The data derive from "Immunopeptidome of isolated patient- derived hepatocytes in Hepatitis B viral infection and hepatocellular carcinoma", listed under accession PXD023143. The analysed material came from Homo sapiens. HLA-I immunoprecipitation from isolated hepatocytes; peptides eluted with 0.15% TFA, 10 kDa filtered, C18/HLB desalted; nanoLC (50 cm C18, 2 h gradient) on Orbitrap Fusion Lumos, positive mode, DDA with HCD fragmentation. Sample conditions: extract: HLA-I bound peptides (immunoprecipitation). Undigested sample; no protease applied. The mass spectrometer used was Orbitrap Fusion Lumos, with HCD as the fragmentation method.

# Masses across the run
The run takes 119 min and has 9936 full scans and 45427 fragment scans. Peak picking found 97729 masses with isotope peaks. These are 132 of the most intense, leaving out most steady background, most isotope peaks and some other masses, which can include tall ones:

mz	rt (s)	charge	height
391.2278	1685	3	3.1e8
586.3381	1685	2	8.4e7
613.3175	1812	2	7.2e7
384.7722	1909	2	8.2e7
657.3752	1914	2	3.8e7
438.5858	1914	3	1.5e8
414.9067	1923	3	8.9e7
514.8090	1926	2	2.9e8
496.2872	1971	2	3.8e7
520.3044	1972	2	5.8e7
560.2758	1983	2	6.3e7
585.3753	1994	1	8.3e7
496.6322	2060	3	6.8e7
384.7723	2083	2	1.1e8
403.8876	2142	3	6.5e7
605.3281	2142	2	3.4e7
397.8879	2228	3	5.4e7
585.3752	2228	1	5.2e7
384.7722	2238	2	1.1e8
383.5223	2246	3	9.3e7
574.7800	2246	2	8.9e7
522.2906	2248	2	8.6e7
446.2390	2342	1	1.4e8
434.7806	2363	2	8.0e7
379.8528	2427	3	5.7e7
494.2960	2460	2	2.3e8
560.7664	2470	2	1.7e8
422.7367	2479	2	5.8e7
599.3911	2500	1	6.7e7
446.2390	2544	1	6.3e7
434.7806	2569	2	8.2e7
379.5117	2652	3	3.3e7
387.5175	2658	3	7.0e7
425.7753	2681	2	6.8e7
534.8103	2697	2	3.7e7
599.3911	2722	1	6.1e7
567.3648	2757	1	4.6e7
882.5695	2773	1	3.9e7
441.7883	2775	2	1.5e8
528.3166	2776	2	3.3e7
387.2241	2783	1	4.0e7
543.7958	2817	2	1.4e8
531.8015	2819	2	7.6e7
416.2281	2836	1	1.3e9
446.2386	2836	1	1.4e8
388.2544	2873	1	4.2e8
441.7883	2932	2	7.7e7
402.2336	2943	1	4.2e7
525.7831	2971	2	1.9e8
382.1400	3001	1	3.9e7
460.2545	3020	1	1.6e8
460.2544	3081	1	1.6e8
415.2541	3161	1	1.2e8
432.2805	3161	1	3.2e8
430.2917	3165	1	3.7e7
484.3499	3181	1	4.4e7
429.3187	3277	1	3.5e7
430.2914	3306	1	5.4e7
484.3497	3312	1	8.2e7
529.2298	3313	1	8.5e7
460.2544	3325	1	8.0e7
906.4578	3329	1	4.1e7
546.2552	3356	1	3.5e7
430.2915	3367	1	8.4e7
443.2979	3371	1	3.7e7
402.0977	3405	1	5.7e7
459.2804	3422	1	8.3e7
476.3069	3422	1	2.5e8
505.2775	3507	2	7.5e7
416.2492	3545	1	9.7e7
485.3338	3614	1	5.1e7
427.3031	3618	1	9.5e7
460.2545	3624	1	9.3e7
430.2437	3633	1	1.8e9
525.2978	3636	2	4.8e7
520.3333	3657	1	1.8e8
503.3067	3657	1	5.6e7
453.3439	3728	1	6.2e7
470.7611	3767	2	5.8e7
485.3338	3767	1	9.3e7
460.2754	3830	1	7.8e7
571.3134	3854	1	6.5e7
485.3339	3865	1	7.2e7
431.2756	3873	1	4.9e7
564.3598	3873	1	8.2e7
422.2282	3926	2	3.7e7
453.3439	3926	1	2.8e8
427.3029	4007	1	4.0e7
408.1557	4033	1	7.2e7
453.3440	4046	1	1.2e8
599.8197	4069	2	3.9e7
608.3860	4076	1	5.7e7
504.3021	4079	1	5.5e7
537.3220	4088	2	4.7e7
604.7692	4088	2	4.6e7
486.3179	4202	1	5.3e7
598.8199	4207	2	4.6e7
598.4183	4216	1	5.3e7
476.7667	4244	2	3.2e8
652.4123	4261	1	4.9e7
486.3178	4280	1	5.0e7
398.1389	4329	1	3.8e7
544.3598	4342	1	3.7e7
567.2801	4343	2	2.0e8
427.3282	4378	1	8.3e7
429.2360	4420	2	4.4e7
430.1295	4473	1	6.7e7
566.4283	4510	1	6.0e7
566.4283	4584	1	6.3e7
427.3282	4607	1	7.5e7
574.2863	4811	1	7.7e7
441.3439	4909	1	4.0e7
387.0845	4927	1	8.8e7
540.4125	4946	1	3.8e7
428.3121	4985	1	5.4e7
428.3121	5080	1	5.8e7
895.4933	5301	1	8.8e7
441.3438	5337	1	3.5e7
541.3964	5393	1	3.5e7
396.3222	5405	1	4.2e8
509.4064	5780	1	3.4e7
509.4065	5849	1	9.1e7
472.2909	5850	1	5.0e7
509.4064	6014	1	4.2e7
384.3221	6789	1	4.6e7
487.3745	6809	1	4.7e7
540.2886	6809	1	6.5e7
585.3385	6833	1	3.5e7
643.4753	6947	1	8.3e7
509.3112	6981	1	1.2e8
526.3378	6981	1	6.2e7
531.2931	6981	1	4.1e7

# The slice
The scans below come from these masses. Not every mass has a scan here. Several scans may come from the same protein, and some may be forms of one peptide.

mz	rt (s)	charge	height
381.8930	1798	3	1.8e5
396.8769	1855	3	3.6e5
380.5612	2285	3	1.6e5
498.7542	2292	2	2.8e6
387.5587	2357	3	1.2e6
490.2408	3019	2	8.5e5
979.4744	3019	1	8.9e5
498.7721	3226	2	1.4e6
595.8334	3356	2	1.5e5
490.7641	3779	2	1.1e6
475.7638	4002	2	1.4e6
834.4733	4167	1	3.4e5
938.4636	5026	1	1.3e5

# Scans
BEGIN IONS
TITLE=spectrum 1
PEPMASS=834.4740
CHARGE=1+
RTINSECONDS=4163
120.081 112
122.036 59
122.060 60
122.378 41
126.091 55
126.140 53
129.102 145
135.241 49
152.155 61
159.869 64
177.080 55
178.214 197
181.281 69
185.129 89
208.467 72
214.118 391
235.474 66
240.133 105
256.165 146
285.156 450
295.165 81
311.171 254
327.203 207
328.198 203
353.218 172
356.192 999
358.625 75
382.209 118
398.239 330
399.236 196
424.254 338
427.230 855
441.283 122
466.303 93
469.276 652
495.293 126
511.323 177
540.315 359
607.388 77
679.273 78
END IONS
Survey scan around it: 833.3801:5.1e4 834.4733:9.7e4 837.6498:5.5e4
Potential peptides:
* AAAAAALLY	strong, 95%
Protein: mRNA decay activator protein ZFP36L2 (ZFP36L2, P47974)
Ion assignments: {"295.165": "y2", "214.118": "b3", "285.156": "b4", "356.192": "b5", "427.230": "b6", "540.315": "b7", "328.198": "a5", "399.236": "a6", "256.165": "int AAL", "327.203": "int AAAL"}

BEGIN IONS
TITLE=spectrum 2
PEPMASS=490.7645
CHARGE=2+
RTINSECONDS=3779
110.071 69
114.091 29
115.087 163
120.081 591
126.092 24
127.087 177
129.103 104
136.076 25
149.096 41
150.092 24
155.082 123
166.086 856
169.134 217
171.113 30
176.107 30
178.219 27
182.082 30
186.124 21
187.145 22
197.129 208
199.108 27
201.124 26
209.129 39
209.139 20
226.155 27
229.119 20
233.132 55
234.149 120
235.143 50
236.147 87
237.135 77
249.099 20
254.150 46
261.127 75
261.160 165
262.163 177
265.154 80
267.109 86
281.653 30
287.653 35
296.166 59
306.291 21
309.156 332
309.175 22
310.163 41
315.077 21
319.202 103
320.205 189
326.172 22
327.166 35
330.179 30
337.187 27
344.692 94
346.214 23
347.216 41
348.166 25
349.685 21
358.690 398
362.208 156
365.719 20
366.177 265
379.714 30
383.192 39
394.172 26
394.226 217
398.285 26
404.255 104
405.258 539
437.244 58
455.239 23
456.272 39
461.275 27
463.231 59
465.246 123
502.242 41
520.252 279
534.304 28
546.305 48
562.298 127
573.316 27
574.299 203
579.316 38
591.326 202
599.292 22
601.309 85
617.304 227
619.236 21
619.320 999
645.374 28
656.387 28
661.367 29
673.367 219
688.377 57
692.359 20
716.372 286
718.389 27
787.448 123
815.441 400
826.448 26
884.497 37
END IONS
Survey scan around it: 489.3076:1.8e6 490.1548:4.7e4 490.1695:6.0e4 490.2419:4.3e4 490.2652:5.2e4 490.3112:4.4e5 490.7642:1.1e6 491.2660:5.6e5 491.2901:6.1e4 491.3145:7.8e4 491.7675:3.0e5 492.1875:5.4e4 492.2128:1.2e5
Potential peptides:
* GPVEHVPVF	very strong, 99%
Protein: Nucleoprotein TPR (TPR, P12270)
Ion assignments: {"166.086": "y1", "265.154": "y2", "362.208": "y3", "461.275": "y4", "826.448": "y7", "155.082": "b2", "254.150": "b3", "383.192": "b4", "520.252": "b5", "619.320": "b6", "310.163": "b6(2+)", "716.372": "b7", "358.690": "b7(2+)", "815.441": "b8", "502.242": "b5-H2O", "601.309": "b6-H2O", "349.685": "b7-H2O(2+)", "127.087": "a2", "226.155": "a3", "591.326": "a6", "688.377": "a7", "787.448": "a8", "169.134": "int PV-CO", "197.129": "int PV", "201.124": "int VE-CO", "209.139": "int HV-CO", "229.119": "int VE", "237.135": "int HV", "249.099": "int EH-H2O", "267.109": "int EH", "326.172": "int PVE", "348.166": "int VEH-H2O", "366.177": "int VEH", "463.231": "int PVEH", "465.246": "int VEHV", "562.298": "int PVEHV", "110.071": "H immonium", "120.081": "F immonium"}

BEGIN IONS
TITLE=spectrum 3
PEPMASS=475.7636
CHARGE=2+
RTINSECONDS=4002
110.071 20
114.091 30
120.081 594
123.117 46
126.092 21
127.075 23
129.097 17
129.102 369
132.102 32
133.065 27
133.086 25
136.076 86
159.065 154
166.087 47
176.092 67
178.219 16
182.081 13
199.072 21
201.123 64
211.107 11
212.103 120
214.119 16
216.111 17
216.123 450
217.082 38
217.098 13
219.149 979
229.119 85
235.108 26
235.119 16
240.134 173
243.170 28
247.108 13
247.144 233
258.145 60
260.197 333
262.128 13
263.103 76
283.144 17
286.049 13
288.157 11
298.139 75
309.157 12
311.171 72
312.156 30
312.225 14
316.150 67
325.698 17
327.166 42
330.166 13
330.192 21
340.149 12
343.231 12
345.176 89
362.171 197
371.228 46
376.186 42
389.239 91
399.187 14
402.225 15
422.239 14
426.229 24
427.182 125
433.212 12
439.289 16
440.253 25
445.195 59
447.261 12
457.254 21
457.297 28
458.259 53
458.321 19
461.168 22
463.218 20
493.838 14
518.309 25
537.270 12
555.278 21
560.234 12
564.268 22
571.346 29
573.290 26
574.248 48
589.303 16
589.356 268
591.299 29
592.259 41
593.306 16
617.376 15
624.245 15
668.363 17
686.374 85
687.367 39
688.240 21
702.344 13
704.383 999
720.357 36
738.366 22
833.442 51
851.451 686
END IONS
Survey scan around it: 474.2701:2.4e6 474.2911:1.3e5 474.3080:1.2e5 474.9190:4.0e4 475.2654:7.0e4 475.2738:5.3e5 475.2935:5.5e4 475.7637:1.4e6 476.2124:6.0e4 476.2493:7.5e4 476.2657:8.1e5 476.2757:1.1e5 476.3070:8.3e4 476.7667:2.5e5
Potential peptides:
* VFDLSEKL	very strong, 99%
Protein: COP9 signalosome complex subunit 5 (COPS5, Q92905)
Ion assignments: {"132.102": "y1", "260.197": "y2", "389.239": "y3", "589.356": "y5", "704.383": "y6", "851.451": "y7", "426.229": "y7(2+)", "247.144": "b2", "362.171": "b3", "114.091": "y1-H2O", "243.170": "y2-NH3", "371.228": "y3-H2O", "458.259": "y4-H2O", "571.346": "y5-H2O", "686.374": "y6-H2O", "833.442": "y7-H2O", "219.149": "a2", "199.072": "int SE-H2O", "201.123": "int LS", "217.082": "int SE", "229.119": "int DL", "235.108": "int FD-CO", "240.134": "int EK-H2O", "258.145": "int EK", "263.103": "int FD", "298.139": "int DLS-H2O", "312.156": "int LSE-H2O", "316.150": "int DLS", "327.166": "int SEK-H2O", "330.166": "int LSE", "345.176": "int SEK", "376.186": "int FDL", "445.195": "int DLSE", "463.218": "int FDLS", "120.081": "F immonium"}

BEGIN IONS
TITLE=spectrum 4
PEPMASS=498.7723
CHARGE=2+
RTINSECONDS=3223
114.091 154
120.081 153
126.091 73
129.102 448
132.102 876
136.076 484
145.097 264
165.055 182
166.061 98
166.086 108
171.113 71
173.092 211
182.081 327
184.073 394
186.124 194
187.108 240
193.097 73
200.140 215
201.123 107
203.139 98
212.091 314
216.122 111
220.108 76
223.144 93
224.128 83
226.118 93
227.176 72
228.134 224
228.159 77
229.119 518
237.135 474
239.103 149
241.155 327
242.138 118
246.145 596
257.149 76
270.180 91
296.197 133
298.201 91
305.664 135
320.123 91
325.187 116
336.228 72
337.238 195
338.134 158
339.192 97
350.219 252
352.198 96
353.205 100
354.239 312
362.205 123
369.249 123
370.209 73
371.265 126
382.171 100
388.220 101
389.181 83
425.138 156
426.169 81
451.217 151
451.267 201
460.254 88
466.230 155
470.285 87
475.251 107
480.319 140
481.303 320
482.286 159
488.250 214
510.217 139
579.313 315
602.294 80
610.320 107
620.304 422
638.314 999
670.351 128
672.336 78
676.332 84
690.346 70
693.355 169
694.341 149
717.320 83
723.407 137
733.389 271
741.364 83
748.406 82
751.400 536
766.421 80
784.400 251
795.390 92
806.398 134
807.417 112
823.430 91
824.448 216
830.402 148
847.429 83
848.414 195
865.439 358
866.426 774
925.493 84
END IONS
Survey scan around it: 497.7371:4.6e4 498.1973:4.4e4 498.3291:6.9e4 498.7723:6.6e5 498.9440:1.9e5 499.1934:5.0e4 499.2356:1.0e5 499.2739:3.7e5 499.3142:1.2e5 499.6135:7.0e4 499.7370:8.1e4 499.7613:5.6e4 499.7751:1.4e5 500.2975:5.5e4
Potential peptides:
* ATKSSYLNI	very strong, 99%
Protein: ATP-dependent 6-phosphofructokinase, muscle type (PFKM, P08237)
Ion assignments: {"132.102": "y1", "246.145": "y2", "824.448": "y7", "925.493": "y8", "173.092": "b2", "388.220": "b4", "475.251": "b5", "638.314": "b6", "751.400": "b7", "865.439": "b8", "114.091": "y1-H2O", "228.134": "y2-H2O", "229.119": "y2-NH3", "807.417": "y7-NH3", "370.209": "b4-H2O", "620.304": "b6-H2O", "733.389": "b7-H2O", "847.429": "b8-H2O", "848.414": "b8-NH3", "145.097": "a2", "610.320": "a6", "723.407": "a7", "320.123": "int SSY-H2O", "338.134": "int SSY", "451.217": "int SSYL", "466.230": "int KSSY", "136.076": "Y immonium"}

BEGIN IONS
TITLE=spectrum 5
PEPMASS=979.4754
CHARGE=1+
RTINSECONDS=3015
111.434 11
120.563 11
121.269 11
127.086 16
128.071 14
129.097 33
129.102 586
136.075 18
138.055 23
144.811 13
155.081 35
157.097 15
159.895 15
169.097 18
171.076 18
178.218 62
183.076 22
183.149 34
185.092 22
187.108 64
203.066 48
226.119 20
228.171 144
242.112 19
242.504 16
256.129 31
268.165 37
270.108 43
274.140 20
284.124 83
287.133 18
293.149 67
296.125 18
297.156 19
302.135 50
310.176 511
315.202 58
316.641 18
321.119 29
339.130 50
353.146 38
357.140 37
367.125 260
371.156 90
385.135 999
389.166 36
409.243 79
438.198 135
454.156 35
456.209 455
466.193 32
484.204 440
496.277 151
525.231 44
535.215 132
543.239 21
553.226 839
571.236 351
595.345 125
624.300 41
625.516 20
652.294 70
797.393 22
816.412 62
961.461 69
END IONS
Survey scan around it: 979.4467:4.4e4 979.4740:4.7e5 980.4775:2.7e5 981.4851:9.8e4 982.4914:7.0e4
Potential peptides:
* (pyro)-QASDVSVKY	very strong, 99%
Protein: Nucleoprotein TPR (TPR, P12270)
Ion assignments: {"310.176": "y2", "409.243": "y3", "496.277": "y4", "595.345": "y5", "183.076": "b2", "270.108": "b3", "385.135": "b4", "484.204": "b5", "571.236": "b6", "367.125": "b4-H2O", "466.193": "b5-H2O", "553.226": "b6-H2O", "652.294": "b7-H2O", "155.081": "a2", "242.112": "a3", "357.140": "a4", "456.209": "a5", "543.239": "a6", "961.461": "precursor-H2O", "169.097": "int VS-H2O", "187.108": "int VS", "203.066": "int SD", "228.171": "int VK", "284.124": "int SDV-H2O", "302.135": "int SDV", "315.202": "int SVK", "389.166": "int SDVS", "136.075": "Y immonium"}

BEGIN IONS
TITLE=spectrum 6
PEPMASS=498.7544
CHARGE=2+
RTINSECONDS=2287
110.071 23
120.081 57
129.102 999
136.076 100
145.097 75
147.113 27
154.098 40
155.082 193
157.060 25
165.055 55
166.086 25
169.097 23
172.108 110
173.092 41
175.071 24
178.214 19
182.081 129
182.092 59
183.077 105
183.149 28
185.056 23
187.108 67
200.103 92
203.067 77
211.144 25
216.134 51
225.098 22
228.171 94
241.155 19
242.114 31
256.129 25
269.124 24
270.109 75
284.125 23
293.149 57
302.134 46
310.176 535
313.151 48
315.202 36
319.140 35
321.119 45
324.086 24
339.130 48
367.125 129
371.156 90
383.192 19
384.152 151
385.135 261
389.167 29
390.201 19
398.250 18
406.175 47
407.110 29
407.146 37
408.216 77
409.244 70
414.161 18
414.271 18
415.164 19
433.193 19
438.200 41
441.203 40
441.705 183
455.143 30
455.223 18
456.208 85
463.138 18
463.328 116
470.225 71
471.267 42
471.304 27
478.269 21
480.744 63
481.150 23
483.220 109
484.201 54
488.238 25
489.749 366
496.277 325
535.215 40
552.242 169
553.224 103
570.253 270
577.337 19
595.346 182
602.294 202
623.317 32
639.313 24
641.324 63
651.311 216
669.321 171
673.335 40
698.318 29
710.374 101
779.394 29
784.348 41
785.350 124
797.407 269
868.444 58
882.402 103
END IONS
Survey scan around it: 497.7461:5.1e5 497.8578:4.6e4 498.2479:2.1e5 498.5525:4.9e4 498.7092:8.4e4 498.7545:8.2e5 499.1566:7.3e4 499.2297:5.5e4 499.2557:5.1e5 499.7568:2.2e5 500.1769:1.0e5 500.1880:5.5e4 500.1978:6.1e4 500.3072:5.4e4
Relative to scan 5, this peptide measures about 17.03 Da heavier. Recurring here: that scan's y2, y3, y4 and y5. Shifted by that mass: scan 5's b2 to 200.103.
Potential peptides:
* QASDVSVKY	very strong, 99%
Protein: Nucleoprotein TPR (TPR, P12270)
Ion assignments: {"182.081": "y1", "310.176": "y2", "409.244": "y3", "496.277": "y4", "595.346": "y5", "710.374": "y6", "797.407": "y7", "868.444": "y8", "200.103": "b2", "408.216": "b8(2+)", "293.149": "y2-NH3", "478.269": "y4-H2O", "577.337": "y5-H2O", "779.394": "y7-H2O", "390.201": "y7-H2O(2+)", "182.092": "b2-H2O", "183.077": "b2-NH3", "269.124": "b3-H2O", "270.109": "b3-NH3", "384.152": "b4-H2O", "385.135": "b4-NH3", "483.220": "b5-H2O", "484.201": "b5-NH3", "570.253": "b6-H2O", "669.321": "b7-H2O", "172.108": "a2", "489.749": "precursor-H2O(2+)", "169.097": "int VS-H2O", "175.071": "int SD-CO", "185.056": "int SD-H2O", "187.108": "int VS", "203.067": "int SD", "228.171": "int VK", "284.125": "int SDV-H2O", "302.134": "int SDV", "315.202": "int SVK", "389.167": "int SDVS", "414.271": "int VSVK", "136.076": "Y immonium"}

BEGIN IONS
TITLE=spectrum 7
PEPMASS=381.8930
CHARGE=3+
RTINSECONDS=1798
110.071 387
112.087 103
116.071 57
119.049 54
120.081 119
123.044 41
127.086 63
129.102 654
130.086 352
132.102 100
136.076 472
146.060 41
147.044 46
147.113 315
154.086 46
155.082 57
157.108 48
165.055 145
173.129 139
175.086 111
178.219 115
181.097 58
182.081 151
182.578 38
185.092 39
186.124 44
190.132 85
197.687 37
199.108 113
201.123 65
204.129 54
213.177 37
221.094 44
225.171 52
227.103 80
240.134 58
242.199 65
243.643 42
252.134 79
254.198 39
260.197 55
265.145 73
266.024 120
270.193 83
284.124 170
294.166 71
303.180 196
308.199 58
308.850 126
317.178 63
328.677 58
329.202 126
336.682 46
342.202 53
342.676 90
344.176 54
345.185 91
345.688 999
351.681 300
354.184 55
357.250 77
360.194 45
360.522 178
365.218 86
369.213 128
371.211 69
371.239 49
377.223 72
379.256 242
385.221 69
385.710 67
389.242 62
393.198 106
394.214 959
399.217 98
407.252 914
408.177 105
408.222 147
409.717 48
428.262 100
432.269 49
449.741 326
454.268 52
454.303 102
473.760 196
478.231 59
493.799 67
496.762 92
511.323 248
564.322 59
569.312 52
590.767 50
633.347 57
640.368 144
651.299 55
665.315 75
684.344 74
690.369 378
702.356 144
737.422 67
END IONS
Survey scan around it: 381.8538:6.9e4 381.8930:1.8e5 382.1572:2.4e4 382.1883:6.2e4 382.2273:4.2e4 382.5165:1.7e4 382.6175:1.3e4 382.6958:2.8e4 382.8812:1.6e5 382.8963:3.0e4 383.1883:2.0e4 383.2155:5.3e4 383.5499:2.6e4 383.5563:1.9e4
Potential peptides:
* RIHPEGPPLK	very strong, 99%
Protein: Telomere length regulation protein TEL2 homolog (TELO2, Q9Y4R8)
Ion assignments: {"147.113": "y1", "260.197": "y2", "357.250": "y3", "454.303": "y4", "511.323": "y5", "640.368": "y6", "737.422": "y7", "369.213": "y7(2+)", "270.193": "b2", "407.252": "b3", "204.129": "b3(2+)", "633.347": "b5", "317.178": "b5(2+)", "690.369": "b6", "345.688": "b6(2+)", "394.214": "b7(2+)", "129.102": "y1-H2O", "130.086": "y1-NH3", "127.086": "b2-NH3(2+)", "389.242": "b3-H2O", "336.682": "b6-H2O(2+)", "242.199": "a2", "379.256": "a3", "155.082": "int GP", "199.108": "int PE-CO", "227.103": "int PE", "252.134": "int GPP", "284.124": "int PEG", "308.199": "int PPL", "365.218": "int GPPL", "478.231": "int PEGPP", "110.071": "H immonium", "112.087": "R-NH3 immonium"}

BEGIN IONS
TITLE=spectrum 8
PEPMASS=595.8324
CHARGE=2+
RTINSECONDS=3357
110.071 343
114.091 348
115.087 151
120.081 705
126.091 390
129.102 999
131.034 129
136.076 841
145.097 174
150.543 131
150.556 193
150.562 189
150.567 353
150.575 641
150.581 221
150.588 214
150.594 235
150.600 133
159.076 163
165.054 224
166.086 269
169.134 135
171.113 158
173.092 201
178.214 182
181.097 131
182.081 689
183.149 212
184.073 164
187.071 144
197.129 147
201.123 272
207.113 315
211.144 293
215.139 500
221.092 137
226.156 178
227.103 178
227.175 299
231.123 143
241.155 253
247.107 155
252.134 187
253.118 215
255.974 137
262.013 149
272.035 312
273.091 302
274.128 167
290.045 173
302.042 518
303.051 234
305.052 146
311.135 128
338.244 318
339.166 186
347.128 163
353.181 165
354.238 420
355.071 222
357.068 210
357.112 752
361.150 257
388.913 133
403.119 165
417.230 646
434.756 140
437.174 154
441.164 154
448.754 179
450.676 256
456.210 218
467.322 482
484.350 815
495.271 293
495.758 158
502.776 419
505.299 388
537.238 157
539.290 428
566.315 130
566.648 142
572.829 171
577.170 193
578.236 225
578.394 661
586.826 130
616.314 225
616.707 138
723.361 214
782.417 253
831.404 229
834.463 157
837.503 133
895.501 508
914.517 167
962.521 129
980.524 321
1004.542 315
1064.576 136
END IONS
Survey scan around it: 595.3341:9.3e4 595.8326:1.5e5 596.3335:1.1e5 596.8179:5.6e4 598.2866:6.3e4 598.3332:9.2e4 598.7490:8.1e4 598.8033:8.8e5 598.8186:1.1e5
Potential peptides:
* LPFHITKTAY	very strong, 99%
Protein: P2Y purinoceptor 6 (P2RY6, Q15077)
Ion assignments: {"182.081": "y1", "253.118": "y2", "417.230": "y7(2+)", "980.524": "y8", "539.290": "y9(2+)", "211.144": "b2", "495.271": "b4", "837.503": "b7", "505.299": "b9(2+)", "962.521": "y8-H2O", "183.149": "a2", "586.826": "precursor-H2O(2+)", "110.071": "H immonium", "120.081": "F immonium", "136.076": "Y immonium"}

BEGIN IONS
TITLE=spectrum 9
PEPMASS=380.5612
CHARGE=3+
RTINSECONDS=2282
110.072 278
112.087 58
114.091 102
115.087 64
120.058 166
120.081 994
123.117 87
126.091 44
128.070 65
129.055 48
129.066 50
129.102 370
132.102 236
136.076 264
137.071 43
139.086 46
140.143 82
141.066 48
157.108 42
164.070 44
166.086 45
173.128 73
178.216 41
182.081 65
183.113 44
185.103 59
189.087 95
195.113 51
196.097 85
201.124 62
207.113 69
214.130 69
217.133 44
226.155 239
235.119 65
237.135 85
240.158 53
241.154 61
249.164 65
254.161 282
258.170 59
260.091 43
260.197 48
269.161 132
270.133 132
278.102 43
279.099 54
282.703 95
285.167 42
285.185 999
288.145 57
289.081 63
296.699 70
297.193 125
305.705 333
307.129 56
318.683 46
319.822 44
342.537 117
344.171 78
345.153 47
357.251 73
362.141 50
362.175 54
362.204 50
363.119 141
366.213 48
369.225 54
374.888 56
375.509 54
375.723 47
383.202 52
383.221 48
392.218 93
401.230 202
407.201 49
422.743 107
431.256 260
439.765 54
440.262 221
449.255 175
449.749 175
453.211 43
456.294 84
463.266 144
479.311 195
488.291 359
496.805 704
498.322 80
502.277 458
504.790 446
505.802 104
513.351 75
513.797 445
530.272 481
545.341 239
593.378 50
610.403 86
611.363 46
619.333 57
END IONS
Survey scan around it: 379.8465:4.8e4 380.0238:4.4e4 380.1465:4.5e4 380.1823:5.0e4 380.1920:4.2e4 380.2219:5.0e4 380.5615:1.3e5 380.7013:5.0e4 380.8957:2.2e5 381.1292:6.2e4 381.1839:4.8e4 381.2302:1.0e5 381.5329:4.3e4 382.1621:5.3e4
Potential peptides:
* FPREPRPKL	very strong, 99%
Protein: mRNA decay activator protein ZFP36L2 (ZFP36L2, P47974)
Ion assignments: {"132.102": "y1", "260.197": "y2", "357.251": "y3", "513.351": "y4", "610.403": "y5", "305.705": "y5(2+)", "496.805": "y8(2+)", "401.230": "b3", "530.272": "b4", "392.218": "b6(2+)", "504.790": "b8(2+)", "114.091": "y1-H2O", "593.378": "y5-NH3", "297.193": "y5-NH3(2+)", "439.765": "y7-NH3(2+)", "488.291": "y8-NH3(2+)", "383.221": "b3-H2O", "217.133": "a2", "502.277": "a4", "374.888": "precursor-NH3(3+)", "383.202": "int PRE", "479.311": "int PRPK", "112.087": "R-NH3 immonium", "120.081": "F immonium"}

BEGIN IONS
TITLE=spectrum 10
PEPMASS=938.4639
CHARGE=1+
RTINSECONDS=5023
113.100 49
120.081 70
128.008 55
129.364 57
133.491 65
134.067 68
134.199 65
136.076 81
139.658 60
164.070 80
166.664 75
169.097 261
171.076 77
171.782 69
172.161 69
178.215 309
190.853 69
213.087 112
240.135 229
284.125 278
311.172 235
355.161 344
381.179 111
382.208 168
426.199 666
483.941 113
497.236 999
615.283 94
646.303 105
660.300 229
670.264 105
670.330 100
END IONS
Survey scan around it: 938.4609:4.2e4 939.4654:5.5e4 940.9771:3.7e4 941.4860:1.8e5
Potential peptides:
* DPAAAAYLF	very strong, 99%
Protein: Nuclear receptor corepressor 1 (NCOR1, O75376)
Ion assignments: {"213.087": "b2", "284.125": "b3", "355.161": "b4", "426.199": "b5", "497.236": "b6", "660.300": "b7", "169.097": "int PA", "240.135": "int PAA", "311.172": "int PAAA", "382.208": "int PAAAA", "120.081": "F immonium", "136.076": "Y immonium"}

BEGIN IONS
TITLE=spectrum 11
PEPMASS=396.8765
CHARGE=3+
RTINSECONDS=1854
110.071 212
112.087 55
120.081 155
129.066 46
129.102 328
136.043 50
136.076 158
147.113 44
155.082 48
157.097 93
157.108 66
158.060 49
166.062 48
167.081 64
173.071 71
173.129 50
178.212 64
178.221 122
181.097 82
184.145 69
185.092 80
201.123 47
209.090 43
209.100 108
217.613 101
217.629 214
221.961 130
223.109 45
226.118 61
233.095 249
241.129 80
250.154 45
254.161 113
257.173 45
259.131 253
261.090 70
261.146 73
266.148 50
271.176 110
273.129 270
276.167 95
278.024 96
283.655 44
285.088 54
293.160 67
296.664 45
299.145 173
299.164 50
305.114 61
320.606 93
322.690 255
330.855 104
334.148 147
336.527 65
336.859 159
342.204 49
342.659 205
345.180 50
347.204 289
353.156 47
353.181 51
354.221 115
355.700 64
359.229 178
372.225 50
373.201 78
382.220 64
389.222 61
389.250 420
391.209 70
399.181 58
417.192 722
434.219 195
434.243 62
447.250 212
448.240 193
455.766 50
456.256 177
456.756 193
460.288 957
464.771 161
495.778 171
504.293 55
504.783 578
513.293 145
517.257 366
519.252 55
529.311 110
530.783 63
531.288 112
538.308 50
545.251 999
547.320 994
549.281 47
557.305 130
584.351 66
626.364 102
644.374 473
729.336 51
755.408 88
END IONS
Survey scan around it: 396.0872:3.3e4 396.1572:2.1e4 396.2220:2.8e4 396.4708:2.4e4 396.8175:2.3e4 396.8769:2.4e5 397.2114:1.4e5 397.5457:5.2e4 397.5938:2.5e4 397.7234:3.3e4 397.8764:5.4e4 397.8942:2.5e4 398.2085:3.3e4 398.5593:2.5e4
Potential peptides: no reliable match

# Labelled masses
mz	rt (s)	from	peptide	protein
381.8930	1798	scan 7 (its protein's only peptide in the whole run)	RIHPEGPPLK	TELO2 (rests on one peptide)
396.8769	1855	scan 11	not assigned	-
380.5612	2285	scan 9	FPREPRPKL	ZFP36L2
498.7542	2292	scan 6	QASDVSVKY	TPR
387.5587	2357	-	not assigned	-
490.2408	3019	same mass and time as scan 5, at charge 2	(pyro)-QASDVSVKY	TPR
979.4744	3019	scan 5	(pyro)-QASDVSVKY	TPR
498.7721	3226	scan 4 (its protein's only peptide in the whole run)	ATKSSYLNI	PFKM (rests on one peptide)
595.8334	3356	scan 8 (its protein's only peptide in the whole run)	LPFHITKTAY	P2RY6 (rests on one peptide)
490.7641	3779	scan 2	GPVEHVPVF	TPR
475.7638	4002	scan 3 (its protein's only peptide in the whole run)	VFDLSEKL	COPS5 (rests on one peptide)
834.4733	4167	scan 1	AAAAAALLY	ZFP36L2
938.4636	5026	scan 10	DPAAAAYLF	NCOR1

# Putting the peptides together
- Scans 1 and 9: 2 peptides of mRNA decay activator protein ZFP36L2 (ZFP36L2, P47974). These scans cover residues 246-254 and 327-335 of its 494 residues.
- Scans 2, 5 and 6: 2 peptides of Nucleoprotein TPR (TPR, P12270). These scans cover residues 170-178 and 1733-1741 of its 2363 residues.